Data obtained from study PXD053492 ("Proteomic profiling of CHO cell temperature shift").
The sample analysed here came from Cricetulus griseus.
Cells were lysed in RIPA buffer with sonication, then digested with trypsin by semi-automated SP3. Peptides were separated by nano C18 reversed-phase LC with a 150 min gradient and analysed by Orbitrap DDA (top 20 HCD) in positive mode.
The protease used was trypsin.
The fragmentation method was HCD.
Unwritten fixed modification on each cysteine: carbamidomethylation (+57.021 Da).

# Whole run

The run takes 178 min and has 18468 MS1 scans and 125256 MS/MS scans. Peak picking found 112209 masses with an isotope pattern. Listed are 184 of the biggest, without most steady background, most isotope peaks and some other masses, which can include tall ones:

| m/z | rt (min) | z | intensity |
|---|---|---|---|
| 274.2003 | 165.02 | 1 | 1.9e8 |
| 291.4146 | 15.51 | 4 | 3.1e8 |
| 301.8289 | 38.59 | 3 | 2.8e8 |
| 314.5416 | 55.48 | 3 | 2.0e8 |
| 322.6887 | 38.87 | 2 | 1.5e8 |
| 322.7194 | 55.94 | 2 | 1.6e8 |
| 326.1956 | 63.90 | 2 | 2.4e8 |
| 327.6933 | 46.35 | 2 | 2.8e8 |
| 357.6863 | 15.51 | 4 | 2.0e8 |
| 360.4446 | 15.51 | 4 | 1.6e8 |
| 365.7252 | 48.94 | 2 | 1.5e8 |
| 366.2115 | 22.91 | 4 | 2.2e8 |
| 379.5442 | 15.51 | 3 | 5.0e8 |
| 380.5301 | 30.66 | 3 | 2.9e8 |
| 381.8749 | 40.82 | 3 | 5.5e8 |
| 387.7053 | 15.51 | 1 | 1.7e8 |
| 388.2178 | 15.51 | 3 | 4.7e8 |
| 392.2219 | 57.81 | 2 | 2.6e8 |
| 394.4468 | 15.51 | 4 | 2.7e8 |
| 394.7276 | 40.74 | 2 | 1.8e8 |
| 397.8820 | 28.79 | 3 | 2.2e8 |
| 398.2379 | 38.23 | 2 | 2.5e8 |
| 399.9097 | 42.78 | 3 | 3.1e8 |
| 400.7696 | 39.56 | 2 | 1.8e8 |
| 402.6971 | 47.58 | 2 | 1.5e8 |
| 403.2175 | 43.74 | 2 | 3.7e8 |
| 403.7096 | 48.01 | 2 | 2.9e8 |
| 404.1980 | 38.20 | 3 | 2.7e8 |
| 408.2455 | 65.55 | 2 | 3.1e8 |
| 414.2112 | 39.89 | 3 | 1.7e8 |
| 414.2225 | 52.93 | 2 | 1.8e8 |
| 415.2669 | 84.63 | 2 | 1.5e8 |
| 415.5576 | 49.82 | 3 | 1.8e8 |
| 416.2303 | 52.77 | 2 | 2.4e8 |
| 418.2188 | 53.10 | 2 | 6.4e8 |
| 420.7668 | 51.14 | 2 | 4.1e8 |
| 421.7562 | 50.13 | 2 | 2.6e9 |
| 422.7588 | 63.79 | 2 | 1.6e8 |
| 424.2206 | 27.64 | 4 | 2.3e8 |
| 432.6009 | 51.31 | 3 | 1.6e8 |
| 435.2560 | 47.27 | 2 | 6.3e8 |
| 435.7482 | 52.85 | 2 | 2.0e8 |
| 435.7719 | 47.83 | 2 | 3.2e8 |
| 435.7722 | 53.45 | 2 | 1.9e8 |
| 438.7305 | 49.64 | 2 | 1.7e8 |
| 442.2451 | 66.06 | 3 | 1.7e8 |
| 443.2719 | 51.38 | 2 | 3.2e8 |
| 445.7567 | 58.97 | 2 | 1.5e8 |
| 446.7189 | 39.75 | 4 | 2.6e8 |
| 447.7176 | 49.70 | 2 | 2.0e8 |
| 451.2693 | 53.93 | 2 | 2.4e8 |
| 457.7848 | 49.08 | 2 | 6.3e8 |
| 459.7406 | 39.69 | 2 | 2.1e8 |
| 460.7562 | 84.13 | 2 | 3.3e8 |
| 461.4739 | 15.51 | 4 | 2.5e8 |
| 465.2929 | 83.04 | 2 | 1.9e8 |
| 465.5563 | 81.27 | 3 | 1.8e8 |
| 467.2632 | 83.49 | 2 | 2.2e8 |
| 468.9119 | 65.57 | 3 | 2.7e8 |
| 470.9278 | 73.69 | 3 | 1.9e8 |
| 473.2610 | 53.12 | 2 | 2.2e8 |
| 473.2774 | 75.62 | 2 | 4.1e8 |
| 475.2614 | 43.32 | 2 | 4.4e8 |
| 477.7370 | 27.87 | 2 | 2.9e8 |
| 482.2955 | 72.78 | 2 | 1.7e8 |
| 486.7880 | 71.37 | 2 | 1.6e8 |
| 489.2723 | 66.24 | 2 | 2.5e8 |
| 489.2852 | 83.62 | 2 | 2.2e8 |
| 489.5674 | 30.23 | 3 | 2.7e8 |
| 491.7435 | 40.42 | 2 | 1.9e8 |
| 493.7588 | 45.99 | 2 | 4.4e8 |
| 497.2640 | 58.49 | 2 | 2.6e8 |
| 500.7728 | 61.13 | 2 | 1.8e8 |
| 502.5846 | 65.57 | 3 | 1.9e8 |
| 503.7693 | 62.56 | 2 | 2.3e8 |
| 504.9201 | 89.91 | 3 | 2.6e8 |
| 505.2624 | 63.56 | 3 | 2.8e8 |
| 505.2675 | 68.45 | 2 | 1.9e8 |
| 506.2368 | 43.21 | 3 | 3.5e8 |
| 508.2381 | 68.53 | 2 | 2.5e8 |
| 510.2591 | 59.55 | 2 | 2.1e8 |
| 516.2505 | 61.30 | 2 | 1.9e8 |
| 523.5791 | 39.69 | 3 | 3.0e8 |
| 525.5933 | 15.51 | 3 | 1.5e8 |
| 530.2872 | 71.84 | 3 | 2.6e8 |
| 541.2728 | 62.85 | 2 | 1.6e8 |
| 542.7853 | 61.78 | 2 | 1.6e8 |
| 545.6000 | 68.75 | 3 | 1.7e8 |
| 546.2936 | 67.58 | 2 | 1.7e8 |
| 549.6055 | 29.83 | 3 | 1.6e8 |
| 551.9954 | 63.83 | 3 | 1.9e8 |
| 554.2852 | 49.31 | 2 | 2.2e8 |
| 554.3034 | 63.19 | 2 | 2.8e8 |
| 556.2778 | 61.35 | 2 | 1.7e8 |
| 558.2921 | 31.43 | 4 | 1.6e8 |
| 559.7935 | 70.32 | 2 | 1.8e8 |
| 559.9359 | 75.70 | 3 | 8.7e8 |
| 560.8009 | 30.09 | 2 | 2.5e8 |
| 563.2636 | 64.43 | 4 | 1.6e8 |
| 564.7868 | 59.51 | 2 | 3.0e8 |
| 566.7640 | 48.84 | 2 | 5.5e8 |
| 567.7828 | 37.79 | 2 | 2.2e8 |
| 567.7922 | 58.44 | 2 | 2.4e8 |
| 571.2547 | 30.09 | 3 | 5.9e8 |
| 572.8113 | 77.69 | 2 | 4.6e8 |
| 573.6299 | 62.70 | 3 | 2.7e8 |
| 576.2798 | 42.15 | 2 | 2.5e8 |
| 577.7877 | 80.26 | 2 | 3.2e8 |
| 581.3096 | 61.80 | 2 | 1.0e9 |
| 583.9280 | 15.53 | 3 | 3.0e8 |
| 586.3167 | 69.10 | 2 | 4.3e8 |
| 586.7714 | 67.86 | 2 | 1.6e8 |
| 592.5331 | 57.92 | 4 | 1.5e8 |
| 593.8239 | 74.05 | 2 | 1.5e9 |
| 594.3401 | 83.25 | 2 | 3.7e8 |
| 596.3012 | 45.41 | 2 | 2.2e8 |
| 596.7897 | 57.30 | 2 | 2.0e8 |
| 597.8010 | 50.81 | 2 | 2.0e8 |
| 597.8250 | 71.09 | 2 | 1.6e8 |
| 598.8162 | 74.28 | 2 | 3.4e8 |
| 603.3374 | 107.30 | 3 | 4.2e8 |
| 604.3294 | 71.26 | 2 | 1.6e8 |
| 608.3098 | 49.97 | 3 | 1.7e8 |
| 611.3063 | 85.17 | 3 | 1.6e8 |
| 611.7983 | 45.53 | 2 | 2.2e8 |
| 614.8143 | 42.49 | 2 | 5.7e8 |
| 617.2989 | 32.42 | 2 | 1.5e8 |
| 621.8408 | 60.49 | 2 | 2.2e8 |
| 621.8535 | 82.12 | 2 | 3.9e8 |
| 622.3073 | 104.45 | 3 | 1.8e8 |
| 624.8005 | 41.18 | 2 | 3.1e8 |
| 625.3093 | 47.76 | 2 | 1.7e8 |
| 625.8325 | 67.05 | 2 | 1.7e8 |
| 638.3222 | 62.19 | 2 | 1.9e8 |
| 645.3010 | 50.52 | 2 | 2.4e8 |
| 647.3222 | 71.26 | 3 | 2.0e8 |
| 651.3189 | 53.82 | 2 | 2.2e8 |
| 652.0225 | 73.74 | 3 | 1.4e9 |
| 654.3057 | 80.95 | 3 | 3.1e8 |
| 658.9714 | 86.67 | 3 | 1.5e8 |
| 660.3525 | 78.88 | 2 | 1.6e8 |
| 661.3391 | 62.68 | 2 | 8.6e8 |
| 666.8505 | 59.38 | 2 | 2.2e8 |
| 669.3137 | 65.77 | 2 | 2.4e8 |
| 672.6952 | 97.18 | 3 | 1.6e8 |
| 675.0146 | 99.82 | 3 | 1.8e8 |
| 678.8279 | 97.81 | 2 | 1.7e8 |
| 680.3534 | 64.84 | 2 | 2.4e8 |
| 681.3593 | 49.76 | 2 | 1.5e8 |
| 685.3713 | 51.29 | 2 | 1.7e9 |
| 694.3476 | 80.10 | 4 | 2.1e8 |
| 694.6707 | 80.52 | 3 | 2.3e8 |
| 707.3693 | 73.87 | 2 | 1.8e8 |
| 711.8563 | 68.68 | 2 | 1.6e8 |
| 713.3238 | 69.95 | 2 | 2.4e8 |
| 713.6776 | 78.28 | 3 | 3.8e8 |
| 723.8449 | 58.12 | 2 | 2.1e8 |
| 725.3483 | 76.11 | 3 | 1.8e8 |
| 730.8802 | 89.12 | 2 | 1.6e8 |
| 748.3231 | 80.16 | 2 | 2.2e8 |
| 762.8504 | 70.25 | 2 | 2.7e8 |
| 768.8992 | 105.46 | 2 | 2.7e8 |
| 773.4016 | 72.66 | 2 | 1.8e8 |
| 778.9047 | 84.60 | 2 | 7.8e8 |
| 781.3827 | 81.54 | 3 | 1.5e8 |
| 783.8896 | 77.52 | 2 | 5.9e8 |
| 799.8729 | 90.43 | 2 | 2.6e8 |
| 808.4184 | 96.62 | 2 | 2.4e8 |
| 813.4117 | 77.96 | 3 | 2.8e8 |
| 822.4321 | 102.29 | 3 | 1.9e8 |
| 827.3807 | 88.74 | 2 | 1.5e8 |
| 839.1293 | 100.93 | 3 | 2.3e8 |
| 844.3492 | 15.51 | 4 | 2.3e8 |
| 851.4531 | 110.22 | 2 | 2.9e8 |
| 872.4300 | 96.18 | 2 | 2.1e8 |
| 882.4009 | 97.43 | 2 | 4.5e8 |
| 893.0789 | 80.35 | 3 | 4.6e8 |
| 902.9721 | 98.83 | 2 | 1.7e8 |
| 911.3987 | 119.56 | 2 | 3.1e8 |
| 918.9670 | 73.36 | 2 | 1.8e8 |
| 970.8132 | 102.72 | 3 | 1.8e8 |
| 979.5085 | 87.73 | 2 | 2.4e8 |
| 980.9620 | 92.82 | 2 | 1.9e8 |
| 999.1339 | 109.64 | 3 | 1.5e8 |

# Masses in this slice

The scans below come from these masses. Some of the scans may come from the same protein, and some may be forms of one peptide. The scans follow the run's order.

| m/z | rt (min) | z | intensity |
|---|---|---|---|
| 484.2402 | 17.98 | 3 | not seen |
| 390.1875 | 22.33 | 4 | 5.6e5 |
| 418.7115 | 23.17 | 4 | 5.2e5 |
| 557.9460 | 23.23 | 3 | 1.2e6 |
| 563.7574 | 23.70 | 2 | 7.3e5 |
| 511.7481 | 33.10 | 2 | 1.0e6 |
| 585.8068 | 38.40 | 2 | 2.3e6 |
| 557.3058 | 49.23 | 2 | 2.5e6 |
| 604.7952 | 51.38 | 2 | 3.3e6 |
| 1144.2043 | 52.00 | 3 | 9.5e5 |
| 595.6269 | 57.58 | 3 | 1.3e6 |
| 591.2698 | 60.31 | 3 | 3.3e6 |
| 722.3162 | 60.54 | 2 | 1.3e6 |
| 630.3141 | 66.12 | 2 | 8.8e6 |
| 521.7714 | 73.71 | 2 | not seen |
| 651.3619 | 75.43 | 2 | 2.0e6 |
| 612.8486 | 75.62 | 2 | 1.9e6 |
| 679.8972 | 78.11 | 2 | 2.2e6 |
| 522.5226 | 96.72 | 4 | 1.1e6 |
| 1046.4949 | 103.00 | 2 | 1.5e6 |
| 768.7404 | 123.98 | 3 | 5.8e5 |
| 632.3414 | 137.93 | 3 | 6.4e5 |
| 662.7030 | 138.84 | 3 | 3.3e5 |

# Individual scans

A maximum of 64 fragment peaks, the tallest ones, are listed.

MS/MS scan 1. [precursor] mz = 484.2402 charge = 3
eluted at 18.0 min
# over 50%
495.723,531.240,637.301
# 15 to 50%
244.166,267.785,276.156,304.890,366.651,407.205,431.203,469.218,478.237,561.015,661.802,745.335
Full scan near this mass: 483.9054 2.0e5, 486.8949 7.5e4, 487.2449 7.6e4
Best match: RGPPNDSHEALEK at M+1 (prob. 0.85)
What each peak is: 531.240 (b10²⁺), 637.301 (b6), 495.723 (b9²⁺), 478.237 (precursor-NH3³⁺), 431.203 (b8²⁺), 407.205 (y7²⁺), 276.156 (y2)

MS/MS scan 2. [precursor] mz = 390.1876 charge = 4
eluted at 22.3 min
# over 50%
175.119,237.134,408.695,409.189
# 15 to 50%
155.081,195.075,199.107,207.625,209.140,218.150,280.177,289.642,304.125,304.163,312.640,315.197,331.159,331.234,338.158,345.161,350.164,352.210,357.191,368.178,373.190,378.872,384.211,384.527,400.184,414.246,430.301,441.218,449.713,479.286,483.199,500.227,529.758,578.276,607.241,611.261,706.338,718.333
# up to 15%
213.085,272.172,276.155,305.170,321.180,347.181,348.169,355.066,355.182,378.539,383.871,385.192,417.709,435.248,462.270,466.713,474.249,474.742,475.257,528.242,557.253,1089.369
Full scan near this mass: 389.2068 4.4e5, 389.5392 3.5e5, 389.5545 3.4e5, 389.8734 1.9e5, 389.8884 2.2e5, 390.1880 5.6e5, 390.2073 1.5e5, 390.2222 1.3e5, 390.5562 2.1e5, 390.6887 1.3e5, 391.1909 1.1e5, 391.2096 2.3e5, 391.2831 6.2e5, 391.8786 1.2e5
Best match: HVMDQLQQHHER (prob. 0.99)
What each peak is: 409.189 (y6-NH3²⁺), 408.695 (y6-H2O²⁺), 237.134 (b2), 175.119 (y1), 209.140 (a2), 441.218 (y3), 578.276 (y4), 529.758 (y8-NH3²⁺), 350.164 (b3-H2O), 611.261 (b5), 345.161 (y5-NH3²⁺), 483.199 (b4), 289.642 (y4²⁺), 331.159 (y10⁴⁺), 304.163 (y2), 368.178 (b3), 706.338 (y5), 474.249 (y7²⁺), 417.709 (y6²⁺)

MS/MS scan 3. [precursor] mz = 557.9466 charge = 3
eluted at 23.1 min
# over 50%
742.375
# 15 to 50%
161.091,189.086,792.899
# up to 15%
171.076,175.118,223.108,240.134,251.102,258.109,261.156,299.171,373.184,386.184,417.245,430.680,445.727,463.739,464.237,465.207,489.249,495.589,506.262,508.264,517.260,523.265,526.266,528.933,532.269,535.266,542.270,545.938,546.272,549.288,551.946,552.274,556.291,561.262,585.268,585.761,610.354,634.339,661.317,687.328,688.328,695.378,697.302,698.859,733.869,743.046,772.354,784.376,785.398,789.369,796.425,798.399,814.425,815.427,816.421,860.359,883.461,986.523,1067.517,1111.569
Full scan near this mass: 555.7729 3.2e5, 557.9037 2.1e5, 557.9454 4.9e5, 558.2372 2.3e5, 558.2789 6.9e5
Best match: STSERPPKQEDLER (prob. 0.99)
What each peak is: 742.375 (y12²⁺), 161.091 (a2), 792.899 (y13²⁺), 189.086 (b2), 698.859 (y11²⁺), 661.317 (y5), 175.118 (y1), 417.245 (y3), 789.369 (y6), 552.274 (precursor-NH3³⁺), 528.933 (y13³⁺), 733.869 (y12-NH3²⁺), 532.269 (y4), 551.946 (precursor-H2O³⁺), 634.339 (y10²⁺), 556.291 (y9²⁺), 883.461 (b8), 171.076 (b2-H2O), 373.184 (int. SER), 561.262 (b5), 1111.569 (y9), 386.184 (y6-H2O²⁺), 258.109 (b3-H2O), 506.262 (b9²⁺)

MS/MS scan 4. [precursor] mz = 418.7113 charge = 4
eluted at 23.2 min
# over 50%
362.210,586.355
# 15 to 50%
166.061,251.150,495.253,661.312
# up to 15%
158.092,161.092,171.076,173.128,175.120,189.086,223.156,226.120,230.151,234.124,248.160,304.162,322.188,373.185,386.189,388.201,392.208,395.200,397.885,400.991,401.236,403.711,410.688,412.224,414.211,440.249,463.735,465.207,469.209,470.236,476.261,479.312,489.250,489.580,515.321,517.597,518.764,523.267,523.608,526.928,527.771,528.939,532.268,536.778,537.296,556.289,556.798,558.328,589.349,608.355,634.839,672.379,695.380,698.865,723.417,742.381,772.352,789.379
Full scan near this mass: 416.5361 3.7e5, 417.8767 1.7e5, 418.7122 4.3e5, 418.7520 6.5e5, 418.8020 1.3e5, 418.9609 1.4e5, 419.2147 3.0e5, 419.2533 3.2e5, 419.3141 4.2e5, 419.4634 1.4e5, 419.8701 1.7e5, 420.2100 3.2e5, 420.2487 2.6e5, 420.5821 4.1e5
The same neutral mass as scan 3, at another charge and at about the same time. Shared peaks include that scan's y1, y4, y5, y6, y9²⁺, y11²⁺, y12²⁺ and y13³⁺.
Best match: STSERPPKQEDLER (prob. 0.99)
What each peak is: 495.253 (y12³⁺), 661.312 (y5), 189.086 (b2), 532.268 (y4), 175.120 (y1), 161.092 (a2), 528.939 (y13³⁺), 386.189 (y6-H2O²⁺), 789.379 (y6), 742.381 (y12²⁺), 698.865 (y11²⁺), 304.162 (y2), 772.352 (y6-NH3), 171.076 (b2-H2O), 556.289 (y9²⁺), 373.185 (int. SER), 479.312 (int. RPPK), 414.211 (precursor-H2O⁴⁺), 470.236 (int. SERP), 158.092 (y1-NH3)
Probable second peptide in the scan: IHAGPITK, 2+, precursor 418.75. Ions: 248.160 (y2), 251.150 (b2), 322.188 (b3), 476.261 (b5), 515.321 (y5), 586.355 (y6), 589.349 (b6), 723.417 (y7)

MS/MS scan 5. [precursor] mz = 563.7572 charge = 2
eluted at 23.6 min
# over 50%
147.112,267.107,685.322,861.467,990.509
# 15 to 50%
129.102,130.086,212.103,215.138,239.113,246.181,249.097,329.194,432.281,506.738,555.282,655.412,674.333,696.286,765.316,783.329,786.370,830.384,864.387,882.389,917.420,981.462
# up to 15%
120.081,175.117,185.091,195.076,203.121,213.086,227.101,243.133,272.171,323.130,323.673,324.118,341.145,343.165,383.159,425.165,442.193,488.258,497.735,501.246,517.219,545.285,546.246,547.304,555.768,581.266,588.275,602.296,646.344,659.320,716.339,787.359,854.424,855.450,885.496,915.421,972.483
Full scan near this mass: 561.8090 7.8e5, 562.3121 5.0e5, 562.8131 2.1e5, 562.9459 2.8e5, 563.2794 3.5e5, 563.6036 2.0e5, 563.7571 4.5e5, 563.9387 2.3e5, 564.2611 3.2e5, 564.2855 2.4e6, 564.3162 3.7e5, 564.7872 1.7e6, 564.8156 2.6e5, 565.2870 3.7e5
Best match: NPETPSGDGPR (prob. 0.99)
What each peak is: 685.322 (y7), 786.370 (y8), 329.194 (y3), 506.738 (y10²⁺), 212.103 (b2), 915.421 (y9), 501.246 (y5), 425.165 (b4-NH3), 195.076 (b2-NH3), 588.275 (y6), 442.193 (b4), 343.165 (y7²⁺), 324.118 (b3-NH3), 272.171 (y2), 497.735 (y10-H2O²⁺), 341.145 (b3), 175.117 (y1), 323.130 (b3-H2O)
Probable second peptide in the scan: HESQVDSVVK, 2+, precursor 564.29. Ions: 147.112 (y1), 246.181 (y2), 267.107 (b2), 432.281 (y4), 547.304 (y5), 581.266 (b5), 783.329 (b7), 861.467 (y8), 882.389 (b8), 981.462 (b9), 990.509 (y9)

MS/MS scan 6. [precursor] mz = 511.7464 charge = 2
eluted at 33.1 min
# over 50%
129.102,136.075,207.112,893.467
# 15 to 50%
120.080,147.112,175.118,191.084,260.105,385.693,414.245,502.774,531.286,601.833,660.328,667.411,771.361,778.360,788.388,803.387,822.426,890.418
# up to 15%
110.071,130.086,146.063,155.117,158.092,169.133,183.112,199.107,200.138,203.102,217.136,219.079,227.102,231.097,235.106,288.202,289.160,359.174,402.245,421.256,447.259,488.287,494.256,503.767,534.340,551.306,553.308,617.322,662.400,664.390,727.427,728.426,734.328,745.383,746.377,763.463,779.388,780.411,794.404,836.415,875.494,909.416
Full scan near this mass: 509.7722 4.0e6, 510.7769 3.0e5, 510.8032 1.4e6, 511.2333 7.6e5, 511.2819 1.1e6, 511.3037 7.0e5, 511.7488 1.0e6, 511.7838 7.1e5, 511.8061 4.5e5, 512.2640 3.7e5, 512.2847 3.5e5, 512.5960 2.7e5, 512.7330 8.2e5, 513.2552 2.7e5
Best match: AYQEELNR (prob. 0.99)
What each peak is: 136.075 (imm Y), 207.112 (a2), 788.388 (y6), 175.118 (y1), 660.328 (y5), 385.693 (y6-H2O²⁺), 531.286 (y4), 771.361 (y6-NH3), 402.245 (y3), 289.160 (y2), 158.092 (y1-NH3), 235.106 (b2), 734.328 (b6)

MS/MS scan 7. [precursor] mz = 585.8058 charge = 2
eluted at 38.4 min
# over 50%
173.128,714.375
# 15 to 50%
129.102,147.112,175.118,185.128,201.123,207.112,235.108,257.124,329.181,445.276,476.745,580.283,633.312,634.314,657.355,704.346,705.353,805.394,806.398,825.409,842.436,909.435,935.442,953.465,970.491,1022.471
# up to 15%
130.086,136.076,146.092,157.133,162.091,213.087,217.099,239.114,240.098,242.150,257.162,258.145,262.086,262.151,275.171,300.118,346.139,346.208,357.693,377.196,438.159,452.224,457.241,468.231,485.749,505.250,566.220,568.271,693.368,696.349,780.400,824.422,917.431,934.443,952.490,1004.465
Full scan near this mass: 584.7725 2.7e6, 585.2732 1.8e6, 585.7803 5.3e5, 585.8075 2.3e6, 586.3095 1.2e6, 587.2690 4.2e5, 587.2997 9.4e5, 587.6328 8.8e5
Best match: SLQQGPDGLQK (prob. 0.99)
What each peak is: 173.128 (a2), 714.375 (y7), 476.745 (y9-H2O²⁺), 825.409 (y8-NH3), 201.123 (b2), 953.465 (y9-NH3), 657.355 (y6), 445.276 (y4), 329.181 (b3), 842.436 (y8), 147.112 (y1), 257.124 (int. QQ), 970.491 (y9), 129.102 (y1-H2O), 824.422 (y8-H2O), 275.171 (y2), 258.145 (y2-NH3), 357.693 (y7²⁺), 130.086 (y1-NH3), 952.490 (y9-H2O), 242.150 (int. LQ), 457.241 (b4), 485.749 (y9²⁺), 257.162 (y2-H2O), 213.087 (int. PD)
Probable second peptide in the scan: FSETAQQAMR, 2+, precursor 584.77. Ions: 175.118 (y1), 235.108 (b2), 377.196 (y3), 633.312 (y5), 704.346 (y6), 805.394 (y7), 934.443 (y8)

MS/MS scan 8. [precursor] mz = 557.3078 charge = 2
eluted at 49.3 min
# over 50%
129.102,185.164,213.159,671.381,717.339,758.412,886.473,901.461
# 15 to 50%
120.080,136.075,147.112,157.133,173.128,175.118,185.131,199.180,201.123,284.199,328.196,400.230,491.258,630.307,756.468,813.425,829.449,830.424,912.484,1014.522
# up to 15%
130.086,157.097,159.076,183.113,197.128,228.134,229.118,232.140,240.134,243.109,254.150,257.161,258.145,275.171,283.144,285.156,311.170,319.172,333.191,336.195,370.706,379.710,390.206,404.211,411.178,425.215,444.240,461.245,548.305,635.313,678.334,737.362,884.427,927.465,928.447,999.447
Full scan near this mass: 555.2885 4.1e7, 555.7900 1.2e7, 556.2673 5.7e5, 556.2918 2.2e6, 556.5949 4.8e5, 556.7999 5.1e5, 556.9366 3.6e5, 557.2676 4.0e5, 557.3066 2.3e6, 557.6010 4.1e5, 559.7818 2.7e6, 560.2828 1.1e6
Best match: GGLGASPLQSAR (prob. 0.90)
What each peak is: 758.412 (y7), 671.381 (y6), 886.473 (y9), 829.449 (y8), 175.118 (y1), 257.161 (a4), 379.710 (y7²⁺), 333.191 (y3), 336.195 (y6²⁺), 285.156 (b4), 425.215 (b6-H2O), 228.134 (b3), 461.245 (y4), 370.706 (y7-H2O²⁺)
Probable second peptide in the scan: VLAISPEEQK, 2+, precursor 557.31. Ions: 147.112 (y1), 213.159 (b2), 275.171 (y2), 404.211 (y3), 630.307 (y5), 717.339 (y6), 830.424 (y7), 901.461 (y8)

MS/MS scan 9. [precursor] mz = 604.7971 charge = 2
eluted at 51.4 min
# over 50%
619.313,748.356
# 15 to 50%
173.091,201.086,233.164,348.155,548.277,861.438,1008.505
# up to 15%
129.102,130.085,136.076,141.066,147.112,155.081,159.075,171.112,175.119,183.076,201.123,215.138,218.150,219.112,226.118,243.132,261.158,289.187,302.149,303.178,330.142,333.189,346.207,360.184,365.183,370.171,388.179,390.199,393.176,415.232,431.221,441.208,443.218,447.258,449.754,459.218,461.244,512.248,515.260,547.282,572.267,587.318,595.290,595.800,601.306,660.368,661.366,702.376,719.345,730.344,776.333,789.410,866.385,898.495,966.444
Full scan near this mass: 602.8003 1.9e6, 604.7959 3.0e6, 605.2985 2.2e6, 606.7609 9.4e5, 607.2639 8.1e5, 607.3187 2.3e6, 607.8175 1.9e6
Best match: EAFLEASQSAR (prob. 0.99)
What each peak is: 748.356 (b7), 619.313 (y6), 861.438 (y8), 548.277 (y5), 201.086 (b2), 348.155 (b3), 233.164 (int. FL-CO), 1008.505 (y9), 173.091 (a2), 175.119 (y1), 461.244 (b4), 330.142 (b3-H2O), 183.076 (b2-H2O), 261.158 (int. FL), 243.132 (int. LE), 730.344 (b7-H2O), 333.189 (y3), 215.138 (int. LE-CO), 431.221 (y8²⁺), 159.075 (int. AS), 219.112 (int. AF), 595.800 (precursor-H2O²⁺), 390.199 (int. FLE), 141.066 (int. AS-H2O), 601.306 (y6-H2O), 572.267 (b5-H2O)

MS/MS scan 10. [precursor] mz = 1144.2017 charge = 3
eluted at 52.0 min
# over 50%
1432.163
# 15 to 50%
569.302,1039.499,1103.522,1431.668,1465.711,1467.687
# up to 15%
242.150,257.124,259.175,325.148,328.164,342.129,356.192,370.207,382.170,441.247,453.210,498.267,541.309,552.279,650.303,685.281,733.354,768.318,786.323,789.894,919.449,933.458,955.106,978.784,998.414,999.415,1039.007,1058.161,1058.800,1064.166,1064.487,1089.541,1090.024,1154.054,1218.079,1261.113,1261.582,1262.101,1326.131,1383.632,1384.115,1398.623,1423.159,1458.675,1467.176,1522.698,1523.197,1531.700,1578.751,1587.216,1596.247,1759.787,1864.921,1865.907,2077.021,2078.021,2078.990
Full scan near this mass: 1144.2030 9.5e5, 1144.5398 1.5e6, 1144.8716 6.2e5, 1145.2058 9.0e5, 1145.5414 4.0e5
Best match: AAVQQAPDESQQTPDGTQLPAGHPSPTASQGSGSK (prob. 0.90)
What each peak is: 1103.522 (y12), 1431.668 (y29²⁺), 569.302 (b6), 1465.711 (y16), 1423.159 (y29-NH3²⁺), 733.354 (y16²⁺), 1523.197 (y31-NH3²⁺ M+1), 1039.007 (y22²⁺), 498.267 (b5), 2078.021 (y22 M+1), 370.207 (b4), 1089.541 (y23²⁺), 1458.675 (y30-NH3²⁺), 1467.176 (y30²⁺), 242.150 (b3), 552.279 (y12²⁺), 919.449 (y10), 650.303 (y7), 1864.921 (y20), 2077.021 (y22), 356.192 (int. VQQ), 328.164 (int. QQA), 541.309 (a6), 1261.113 (y26²⁺), 1522.698 (y31-NH3²⁺), 789.894 (y17²⁺), 342.129 (int. PDE), 685.281 (int. PDESQQ)

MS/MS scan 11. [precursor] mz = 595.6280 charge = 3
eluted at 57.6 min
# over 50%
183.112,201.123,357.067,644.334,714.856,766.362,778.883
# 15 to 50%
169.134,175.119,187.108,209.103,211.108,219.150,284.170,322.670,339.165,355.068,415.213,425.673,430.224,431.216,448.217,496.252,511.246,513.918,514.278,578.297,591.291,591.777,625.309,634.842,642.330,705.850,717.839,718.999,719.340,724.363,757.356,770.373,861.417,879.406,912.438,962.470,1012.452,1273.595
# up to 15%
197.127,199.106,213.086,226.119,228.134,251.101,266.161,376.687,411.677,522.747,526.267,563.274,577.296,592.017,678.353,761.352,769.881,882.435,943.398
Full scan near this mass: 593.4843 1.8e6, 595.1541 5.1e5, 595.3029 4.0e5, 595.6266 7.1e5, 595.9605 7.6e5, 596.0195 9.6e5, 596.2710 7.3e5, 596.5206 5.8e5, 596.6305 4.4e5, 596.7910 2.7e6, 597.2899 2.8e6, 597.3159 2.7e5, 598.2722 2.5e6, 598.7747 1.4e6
Best match: EVQCLRDELQVMHK (prob. 0.99)
What each peak is: 778.883 (y12²⁺), 201.123 (a2), 714.856 (y11²⁺), 770.373 (y12-NH3²⁺), 284.170 (y2), 339.165 (b3-H2O), 578.297 (y9²⁺), 705.850 (y11-H2O²⁺), 642.330 (y5), 514.278 (y4), 634.842 (y10²⁺), 625.309 (y5-NH3), 211.108 (b2-H2O), 1012.452 (b8-H2O), 415.213 (y3), 430.224 (int. CLR), 769.881 (y12-H2O²⁺), 563.274 (b9-H2O²⁺), 266.161 (y2-H2O)

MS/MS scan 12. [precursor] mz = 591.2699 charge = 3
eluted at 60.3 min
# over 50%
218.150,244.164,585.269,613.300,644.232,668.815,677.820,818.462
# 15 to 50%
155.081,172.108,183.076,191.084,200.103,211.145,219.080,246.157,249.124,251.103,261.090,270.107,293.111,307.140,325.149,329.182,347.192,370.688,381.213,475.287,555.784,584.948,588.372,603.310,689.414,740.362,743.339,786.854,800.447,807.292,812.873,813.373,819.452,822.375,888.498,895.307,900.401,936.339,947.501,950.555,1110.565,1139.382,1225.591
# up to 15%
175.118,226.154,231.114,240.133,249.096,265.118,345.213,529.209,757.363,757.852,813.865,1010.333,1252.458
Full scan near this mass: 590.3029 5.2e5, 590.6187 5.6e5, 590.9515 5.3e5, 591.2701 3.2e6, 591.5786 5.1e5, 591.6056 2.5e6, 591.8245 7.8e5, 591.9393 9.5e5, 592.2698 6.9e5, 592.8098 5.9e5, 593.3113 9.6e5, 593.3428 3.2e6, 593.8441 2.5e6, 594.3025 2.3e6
Best match: QASMEDYEETIKEAK (prob. 0.99)
What each peak is: 585.269 (precursor-H2O³⁺), 677.820 (y11²⁺), 644.232 (b6-H2O), 818.462 (y7), 613.300 (y10²⁺), 218.150 (y2), 668.815 (y11-H2O²⁺), 947.501 (y8), 689.414 (y6), 786.854 (y13²⁺), 555.784 (y9²⁺), 191.084 (int. SM-CO), 172.108 (a2), 475.287 (y4), 743.339 (y12²⁺), 807.292 (b7-H2O), 347.192 (y3), 813.373 (y14-H2O²⁺), 936.339 (b8-H2O), 219.080 (int. SM), 1225.591 (y10), 1110.565 (y9), 293.111 (int. YE), 200.103 (b2), 183.076 (b2-NH3), 270.107 (b3-NH3), 588.372 (y5), 261.090 (int. ME), 329.182 (y3-H2O), 822.375 (y14²⁺), 800.447 (y7-H2O), 345.213 (y6²⁺), 265.118 (int. YE-CO), 813.865 (y14-NH3²⁺), 529.209 (b5-H2O)

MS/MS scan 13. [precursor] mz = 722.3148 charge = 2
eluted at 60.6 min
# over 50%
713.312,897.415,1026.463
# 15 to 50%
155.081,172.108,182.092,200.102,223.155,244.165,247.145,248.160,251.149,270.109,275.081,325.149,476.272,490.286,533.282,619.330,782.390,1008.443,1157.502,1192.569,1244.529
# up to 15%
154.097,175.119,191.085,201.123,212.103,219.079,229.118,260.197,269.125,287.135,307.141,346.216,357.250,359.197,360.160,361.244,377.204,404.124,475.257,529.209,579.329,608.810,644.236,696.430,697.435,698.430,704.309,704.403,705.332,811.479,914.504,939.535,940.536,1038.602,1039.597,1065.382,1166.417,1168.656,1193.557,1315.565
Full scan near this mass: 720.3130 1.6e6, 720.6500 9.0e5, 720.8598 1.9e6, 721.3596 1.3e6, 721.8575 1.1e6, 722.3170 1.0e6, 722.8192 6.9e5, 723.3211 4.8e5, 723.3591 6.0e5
Relative to scan 12, this peptide measures about 328.17 Da lighter. Recurring here: scan 12's b2. Shifted by that mass: that scan's y5 to 260.197 (y2 here), y6 to 361.244 (y3 here), y7 to 490.286 (y4 here), y8 to 619.330 (y5 here), y9 to 782.390 (y6 here).
Best match: QASMEDYEETIK (prob. 0.99)
What each peak is: 713.312 (precursor-H2O²⁺), 1026.463 (y8), 897.415 (y7), 1244.529 (y10), 172.108 (a2), 782.390 (y6), 200.102 (b2), 182.092 (b2-H2O), 1008.443 (y8-H2O), 490.286 (y4), 619.330 (y5), 1157.502 (y9), 270.109 (b3-NH3), 191.085 (int. SM-CO), 361.244 (y3), 260.197 (y2), 1315.565 (y11), 269.125 (b3-H2O), 287.135 (b3), 529.209 (b5-H2O), 1065.382 (b9-H2O), 1166.417 (b10-H2O), 644.236 (b6-H2O), 219.079 (int. SM)

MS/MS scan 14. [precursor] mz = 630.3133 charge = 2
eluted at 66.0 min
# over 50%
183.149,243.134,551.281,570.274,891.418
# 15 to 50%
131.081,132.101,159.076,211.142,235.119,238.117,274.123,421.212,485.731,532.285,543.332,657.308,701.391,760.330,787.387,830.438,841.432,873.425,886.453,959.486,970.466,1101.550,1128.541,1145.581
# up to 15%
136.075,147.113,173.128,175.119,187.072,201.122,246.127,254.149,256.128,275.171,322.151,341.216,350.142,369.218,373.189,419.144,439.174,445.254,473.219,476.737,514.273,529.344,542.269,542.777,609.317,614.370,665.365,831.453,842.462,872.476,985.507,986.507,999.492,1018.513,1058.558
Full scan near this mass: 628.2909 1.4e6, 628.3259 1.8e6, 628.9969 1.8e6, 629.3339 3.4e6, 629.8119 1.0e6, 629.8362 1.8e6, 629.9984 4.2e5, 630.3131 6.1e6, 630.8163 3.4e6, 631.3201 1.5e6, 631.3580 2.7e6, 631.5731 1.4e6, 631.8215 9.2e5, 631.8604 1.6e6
Best match: ASPLPHSPPDEL (prob. 0.99)
What each peak is: 891.418 (y8), 570.274 (y5), 551.281 (y10²⁺), 183.149 (int. PL-CO), 243.134 (y2-H2O), 1101.550 (y10), 211.142 (int. PL), 132.101 (y1), 238.117 (b3-H2O), 131.081 (a2), 159.076 (b2), 657.308 (y6), 532.285 (int. PLPHS), 235.119 (int. PH), 1128.541 (b11), 473.219 (y4), 445.254 (int. PLPH), 542.269 (y10-H2O²⁺), 256.128 (b3), 341.216 (a4), 986.507 (y9-H2O), 999.492 (b10), 322.151 (int. PHS), 369.218 (b4)

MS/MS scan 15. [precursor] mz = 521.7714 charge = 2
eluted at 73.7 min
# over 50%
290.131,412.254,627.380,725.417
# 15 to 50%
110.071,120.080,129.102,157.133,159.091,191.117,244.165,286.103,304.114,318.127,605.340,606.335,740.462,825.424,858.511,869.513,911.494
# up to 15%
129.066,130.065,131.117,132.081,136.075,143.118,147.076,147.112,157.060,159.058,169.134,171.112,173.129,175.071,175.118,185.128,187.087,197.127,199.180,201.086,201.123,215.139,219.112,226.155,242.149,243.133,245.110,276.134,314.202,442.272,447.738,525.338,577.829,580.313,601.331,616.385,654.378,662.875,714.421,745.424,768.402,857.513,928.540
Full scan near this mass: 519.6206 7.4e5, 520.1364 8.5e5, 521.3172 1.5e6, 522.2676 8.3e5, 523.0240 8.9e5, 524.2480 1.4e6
Best match: MWAEIPAPK (prob. 0.99)
What each peak is: 290.131 (a2), 725.417 (y7), 412.254 (y4), 244.165 (y2), 129.102 (y1-H2O), 159.091 (imm W), 318.127 (b2), 911.494 (y8), 525.338 (y5), 654.378 (y6), 147.112 (y1), 447.738 (y8-NH3²⁺), 226.155 (y2-H2O)

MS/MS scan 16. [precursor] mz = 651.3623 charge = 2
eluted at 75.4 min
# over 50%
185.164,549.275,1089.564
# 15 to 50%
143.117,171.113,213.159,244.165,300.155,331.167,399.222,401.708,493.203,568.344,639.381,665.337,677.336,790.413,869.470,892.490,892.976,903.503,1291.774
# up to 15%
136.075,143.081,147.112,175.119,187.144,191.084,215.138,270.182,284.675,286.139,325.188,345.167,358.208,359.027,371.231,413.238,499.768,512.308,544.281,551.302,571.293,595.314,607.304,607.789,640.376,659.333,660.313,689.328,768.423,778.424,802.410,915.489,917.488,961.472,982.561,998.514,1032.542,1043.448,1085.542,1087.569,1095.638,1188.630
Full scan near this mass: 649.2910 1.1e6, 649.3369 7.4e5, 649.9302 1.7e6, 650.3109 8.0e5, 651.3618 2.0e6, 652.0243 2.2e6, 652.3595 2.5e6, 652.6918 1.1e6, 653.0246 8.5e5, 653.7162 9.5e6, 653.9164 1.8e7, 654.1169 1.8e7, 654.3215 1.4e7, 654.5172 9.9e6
Best match: IVGELLQPGGYR (prob. 0.99)
What each peak is: 1089.564 (y10), 185.164 (a2), 549.275 (y5), 790.413 (y7), 677.336 (y6), 213.159 (b2), 903.503 (y8), 399.222 (b4), 300.155 (int. GEL), 136.075 (imm Y), 512.308 (b5), 286.139 (int. VGE), 1188.630 (y11), 270.182 (b3), 413.238 (int. GELL), 175.119 (y1), 1032.542 (y9), 660.313 (y6-NH3)

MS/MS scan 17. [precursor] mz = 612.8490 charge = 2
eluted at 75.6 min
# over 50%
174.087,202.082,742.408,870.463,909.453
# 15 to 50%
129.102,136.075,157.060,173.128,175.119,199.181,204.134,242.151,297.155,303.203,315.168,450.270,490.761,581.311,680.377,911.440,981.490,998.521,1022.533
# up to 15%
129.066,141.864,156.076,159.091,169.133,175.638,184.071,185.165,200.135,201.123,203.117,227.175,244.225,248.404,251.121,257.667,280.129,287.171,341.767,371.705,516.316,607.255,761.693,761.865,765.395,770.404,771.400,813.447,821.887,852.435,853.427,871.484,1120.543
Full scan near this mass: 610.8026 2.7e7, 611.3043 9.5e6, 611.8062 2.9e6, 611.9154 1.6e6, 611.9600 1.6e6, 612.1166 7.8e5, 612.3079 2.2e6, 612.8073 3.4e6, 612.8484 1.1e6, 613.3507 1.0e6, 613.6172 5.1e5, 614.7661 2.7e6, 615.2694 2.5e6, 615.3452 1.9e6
Best match: ILQGAPEILDR (prob. 0.99)
What each peak is: 742.408 (y6), 870.463 (y8), 998.521 (y9), 199.181 (a2), 490.761 (y9-H2O²⁺), 175.119 (y1), 981.490 (y9-NH3), 853.427 (y8-NH3), 516.316 (y4), 227.175 (b2), 371.705 (y6²⁺), 813.447 (y7)
Probable second peptide in the scan: NSLGGDVMFVGK, 2+, precursor 612.31. Ions: 202.082 (b2), 204.134 (y2), 303.203 (y3), 315.168 (b3), 450.270 (y4), 581.311 (y5), 680.377 (y6), 909.453 (y9), 1022.533 (y10)

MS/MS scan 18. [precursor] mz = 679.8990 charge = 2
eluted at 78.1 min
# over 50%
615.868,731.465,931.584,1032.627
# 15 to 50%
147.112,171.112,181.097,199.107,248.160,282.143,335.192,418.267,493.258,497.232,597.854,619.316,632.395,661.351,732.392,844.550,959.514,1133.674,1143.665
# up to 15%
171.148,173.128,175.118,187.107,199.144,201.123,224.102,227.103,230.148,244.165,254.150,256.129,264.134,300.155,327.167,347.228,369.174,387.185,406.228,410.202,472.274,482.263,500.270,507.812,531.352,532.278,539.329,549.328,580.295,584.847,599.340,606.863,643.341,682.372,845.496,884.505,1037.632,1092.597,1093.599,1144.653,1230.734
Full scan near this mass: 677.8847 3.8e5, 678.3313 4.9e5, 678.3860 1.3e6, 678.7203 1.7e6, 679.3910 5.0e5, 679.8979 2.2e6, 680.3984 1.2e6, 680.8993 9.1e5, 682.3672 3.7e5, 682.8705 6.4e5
Best match: GAPTTSLVTIAVTK (prob. 0.99)
What each peak is: 615.868 (y12²⁺), 1032.627 (y10), 931.584 (y9), 731.465 (y7), 199.107 (int. PT), 248.160 (y2), 632.395 (y6), 1133.674 (y11), 171.112 (int. AV), 282.143 (int. PTT-H2O), 844.550 (y8), 147.112 (y1), 418.267 (y4), 181.097 (int. PT-H2O), 497.232 (b6-H2O), 327.167 (b4), 173.128 (int. SL-CO), 201.123 (int. SL), 347.228 (y3), 300.155 (int. PTT), 387.185 (int. PTTS), 531.352 (y5), 500.270 (int. PTTSL), 410.202 (b5-H2O), 606.863 (y12-H2O²⁺), 599.340 (int. PTTSLV), 507.812 (y10-H2O²⁺), 230.148 (y2-H2O), 1230.734 (y12)

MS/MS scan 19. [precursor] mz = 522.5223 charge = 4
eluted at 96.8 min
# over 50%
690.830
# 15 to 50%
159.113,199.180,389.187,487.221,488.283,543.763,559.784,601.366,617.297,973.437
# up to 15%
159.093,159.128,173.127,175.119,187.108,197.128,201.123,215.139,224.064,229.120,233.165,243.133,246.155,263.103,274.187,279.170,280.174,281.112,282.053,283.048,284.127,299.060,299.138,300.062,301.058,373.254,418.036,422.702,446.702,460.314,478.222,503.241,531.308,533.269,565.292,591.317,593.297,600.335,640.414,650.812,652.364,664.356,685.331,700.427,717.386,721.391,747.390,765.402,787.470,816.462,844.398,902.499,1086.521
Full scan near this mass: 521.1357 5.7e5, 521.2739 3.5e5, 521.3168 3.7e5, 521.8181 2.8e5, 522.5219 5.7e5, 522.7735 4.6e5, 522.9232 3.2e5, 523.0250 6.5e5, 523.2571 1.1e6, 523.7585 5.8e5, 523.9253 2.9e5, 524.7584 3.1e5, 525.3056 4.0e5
Best match: no reliable match

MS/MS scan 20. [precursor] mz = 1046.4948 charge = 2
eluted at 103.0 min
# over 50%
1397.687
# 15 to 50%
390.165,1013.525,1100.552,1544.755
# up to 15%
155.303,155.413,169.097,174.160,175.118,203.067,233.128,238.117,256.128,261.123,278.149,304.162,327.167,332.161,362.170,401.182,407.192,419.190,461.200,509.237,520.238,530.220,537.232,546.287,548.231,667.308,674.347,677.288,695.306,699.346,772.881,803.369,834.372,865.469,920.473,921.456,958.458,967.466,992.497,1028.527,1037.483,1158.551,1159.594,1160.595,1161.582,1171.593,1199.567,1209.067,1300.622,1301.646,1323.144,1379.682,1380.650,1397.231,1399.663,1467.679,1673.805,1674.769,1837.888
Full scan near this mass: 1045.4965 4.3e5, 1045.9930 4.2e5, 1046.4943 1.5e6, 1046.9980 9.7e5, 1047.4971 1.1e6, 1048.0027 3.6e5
Best match: SAPYEFPEASPIEQLEER (prob. 0.99)
What each peak is: 1397.687 (y12), 390.165 (int. PYE), 1544.755 (y13), 1013.525 (y8), 1100.552 (y9), 537.232 (int. PYEF), 233.128 (int. PY-CO), 261.123 (int. PY), 967.466 (y16²⁺), 530.220 (b5-H2O), 699.346 (y12²⁺), 1171.593 (y10), 1673.805 (y14), 772.881 (y13²⁺), 677.288 (b6-H2O), 548.231 (b5), 695.306 (b6), 256.128 (b3), 1300.622 (y11), 667.308 (a6), 401.182 (b4-H2O), 304.162 (y2), 674.347 (y5), 1037.483 (precursor-H2O²⁺), 958.458 (y16-H2O²⁺), 1379.682 (y12-H2O), 332.161 (int. APY), 546.287 (y4), 520.238 (a5), 1380.650 (y12-NH3), 169.097 (int. AP), 238.117 (b3-H2O), 175.118 (y1), 461.200 (int. APYE), 419.190 (b4)

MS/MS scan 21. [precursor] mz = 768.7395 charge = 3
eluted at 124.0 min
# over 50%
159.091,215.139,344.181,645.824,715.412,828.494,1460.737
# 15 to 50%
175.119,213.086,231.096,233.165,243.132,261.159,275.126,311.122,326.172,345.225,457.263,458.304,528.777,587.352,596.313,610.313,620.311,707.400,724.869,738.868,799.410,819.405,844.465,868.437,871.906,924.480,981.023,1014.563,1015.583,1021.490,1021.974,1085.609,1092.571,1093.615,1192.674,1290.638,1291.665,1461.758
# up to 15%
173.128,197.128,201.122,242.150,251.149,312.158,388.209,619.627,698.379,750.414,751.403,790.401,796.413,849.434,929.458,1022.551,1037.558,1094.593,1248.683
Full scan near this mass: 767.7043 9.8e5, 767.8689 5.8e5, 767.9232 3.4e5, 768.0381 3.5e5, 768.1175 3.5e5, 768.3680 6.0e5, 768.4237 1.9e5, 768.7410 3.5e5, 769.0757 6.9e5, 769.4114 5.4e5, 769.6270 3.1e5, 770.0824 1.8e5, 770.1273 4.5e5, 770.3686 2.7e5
Best match: [Acetyl]-STLLIHHPDYAWLQELGLR (prob. 0.99)
What each peak is: 159.091 (imm W), 715.412 (y6), 828.494 (y7), 344.181 (b3), 1460.737 (y12), 645.824 (b11²⁺), 215.139 (int. TL), 213.086 (b2-H2O), 231.096 (b2), 1014.563 (y8), 981.023 (y16²⁺), 587.352 (y5), 1290.638 (b11), 610.313 (b10²⁺), 457.263 (b4), 1085.609 (y9), 844.465 (b7), 528.777 (b9²⁺), 458.304 (y4), 799.410 (y13²⁺), 738.868 (b12²⁺), 326.172 (b3-H2O), 275.126 (int. HH), 175.119 (y1), 345.225 (y3), 924.480 (y15²⁺), 707.400 (b6), 243.132 (int. EL), 790.401 (y13-H2O²⁺), 698.379 (y6-NH3), 1037.558 (y17²⁺), 242.150 (int. LQ), 1248.683 (y10), 251.149 (int. IH), 197.128 (int. TL-H2O), 388.209 (int. IHH)

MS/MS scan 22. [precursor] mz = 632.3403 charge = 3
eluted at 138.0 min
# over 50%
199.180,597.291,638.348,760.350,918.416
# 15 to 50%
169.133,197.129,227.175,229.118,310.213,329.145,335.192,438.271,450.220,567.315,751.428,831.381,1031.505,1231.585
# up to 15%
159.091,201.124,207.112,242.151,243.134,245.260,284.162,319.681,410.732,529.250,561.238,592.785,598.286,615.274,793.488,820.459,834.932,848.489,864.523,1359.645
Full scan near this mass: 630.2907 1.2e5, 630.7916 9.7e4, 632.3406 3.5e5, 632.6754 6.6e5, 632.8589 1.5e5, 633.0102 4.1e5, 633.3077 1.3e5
Best match: LLPVLQEALSAYFDSTK (prob. 0.99)
What each peak is: 918.416 (y8), 199.180 (a2), 760.350 (y6), 638.348 (int. PVLQEA), 597.291 (y5), 567.315 (int. PVLQE), 831.381 (y7), 169.133 (int. PV-CO), 227.175 (b2), 1031.505 (y9), 450.220 (y4), 197.129 (int. PV), 438.271 (int. PVLQ), 335.192 (y3), 310.213 (int. LPV), 1231.585 (y11), 329.145 (int. QEA), 1359.645 (y12), 793.488 (b7), 242.151 (int. LQ), 864.523 (b8), 201.124 (int. LS), 834.932 (y15²⁺)

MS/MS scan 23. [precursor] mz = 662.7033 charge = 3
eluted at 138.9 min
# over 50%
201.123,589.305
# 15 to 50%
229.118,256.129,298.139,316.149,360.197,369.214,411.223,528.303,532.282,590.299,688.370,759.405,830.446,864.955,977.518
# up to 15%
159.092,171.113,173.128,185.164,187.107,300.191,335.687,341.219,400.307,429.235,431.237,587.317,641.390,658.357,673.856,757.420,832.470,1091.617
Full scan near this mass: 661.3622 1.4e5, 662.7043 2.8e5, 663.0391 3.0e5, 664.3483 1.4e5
Best match: DLSLVLPSALFAAVGTAGQR (prob. 0.99)
What each peak is: 589.305 (y6), 201.123 (a2), 688.370 (y7), 759.405 (y8), 298.139 (b3-H2O), 830.446 (y9), 411.223 (b4-H2O), 977.518 (y10), 229.118 (b2), 316.149 (b3), 528.303 (b5), 256.129 (int. PSA), 532.282 (y5), 360.197 (y3), 369.214 (int. LPSA), 429.235 (b4), 641.390 (b6), 587.317 (int. PSALFA), 335.687 (y7-H2O²⁺), 431.237 (y4), 171.113 (int. AV), 300.191 (int. SLV)

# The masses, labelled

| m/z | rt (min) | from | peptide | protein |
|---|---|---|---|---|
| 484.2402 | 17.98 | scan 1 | RGPPNDSHEALEK at M+1 | Triobp |
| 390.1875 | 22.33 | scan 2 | HVMDQLQQHHER | Triobp |
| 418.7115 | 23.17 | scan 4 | STSERPPKQEDLER | Triobp |
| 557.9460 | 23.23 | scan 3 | STSERPPKQEDLER | Triobp |
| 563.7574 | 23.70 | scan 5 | NPETPSGDGPR | Triobp |
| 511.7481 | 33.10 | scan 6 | AYQEELNR | Triobp |
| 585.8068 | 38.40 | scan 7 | SLQQGPDGLQK | Triobp |
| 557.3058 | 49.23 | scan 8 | GGLGASPLQSAR | AMP deaminase (A0A061IID6) |
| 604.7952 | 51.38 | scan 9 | EAFLEASQSAR | Sqle |
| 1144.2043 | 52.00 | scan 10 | AAVQQAPDESQQTPDGTQLPAGHPSPTASQGSGSK | Alas1 |
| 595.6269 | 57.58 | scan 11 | EVQCLRDELQVMHK | Triobp |
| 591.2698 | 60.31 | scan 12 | QASMEDYEETIKEAK | Aldh7a1 |
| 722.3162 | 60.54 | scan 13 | QASMEDYEETIK | Aldh7a1 |
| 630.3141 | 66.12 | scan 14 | ASPLPHSPPDEL | Cnpy3 |
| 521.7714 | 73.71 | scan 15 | MWAEIPAPK | Aldh7a1 |
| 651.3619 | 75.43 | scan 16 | IVGELLQPGGYR | Sqle |
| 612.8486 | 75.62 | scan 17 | ILQGAPEILDR | Prune1 |
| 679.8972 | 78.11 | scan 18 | GAPTTSLVTIAVTK | Aldh7a1 |
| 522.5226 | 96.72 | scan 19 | unassigned | - |
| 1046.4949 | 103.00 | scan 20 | SAPYEFPEASPIEQLEER | AMP deaminase (A0A061IID6) |
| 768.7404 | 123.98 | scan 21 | [Acetyl]-STLLIHHPDYAWLQELGLR | Aldh7a1 |
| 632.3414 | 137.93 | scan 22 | LLPVLQEALSAYFDSTK | Prune1 |
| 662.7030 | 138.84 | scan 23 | DLSLVLPSALFAAVGTAGQR | Aldh7a1 |

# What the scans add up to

- Scans 1, 2, 3, 4, 5, 6, 7 and 11: 7 peptides of TRIO and F-actin binding protein (Triobp, A0A3L7I2H0). These scans cover residues 227-240, 260-270, 321-333, 387-398, 428-435, 442-452 and 562-575 of its 627 residues.
- Scans 8 and 20: 2 peptides of AMP deaminase (H671_1g2856, A0A061IID6). These scans cover residues 33-44 and 87-104 of its 835 residues.
- Scans 9 and 16: 2 peptides of Squalene monooxygenase (Sqle, A0A8C2LVW3). These scans cover residues 164-175 and 376-386 of its 576 residues.
- Scans 12, 13, 15, 18, 21 and 23: 6 peptides of Alpha-aminoadipic semialdehyde dehydrogenase (Aldh7a1, A0A8C2QGC7). These scans cover residues 30-48, 82-96, 101-109, 219-232 and 310-329 of its 539 residues.
- Scans 17 and 22: 2 peptides of Exopolyphosphatase PRUNE1 (Prune1, G3H2Y2). These scans cover residues 156-166 and 351-367 of its 452 residues.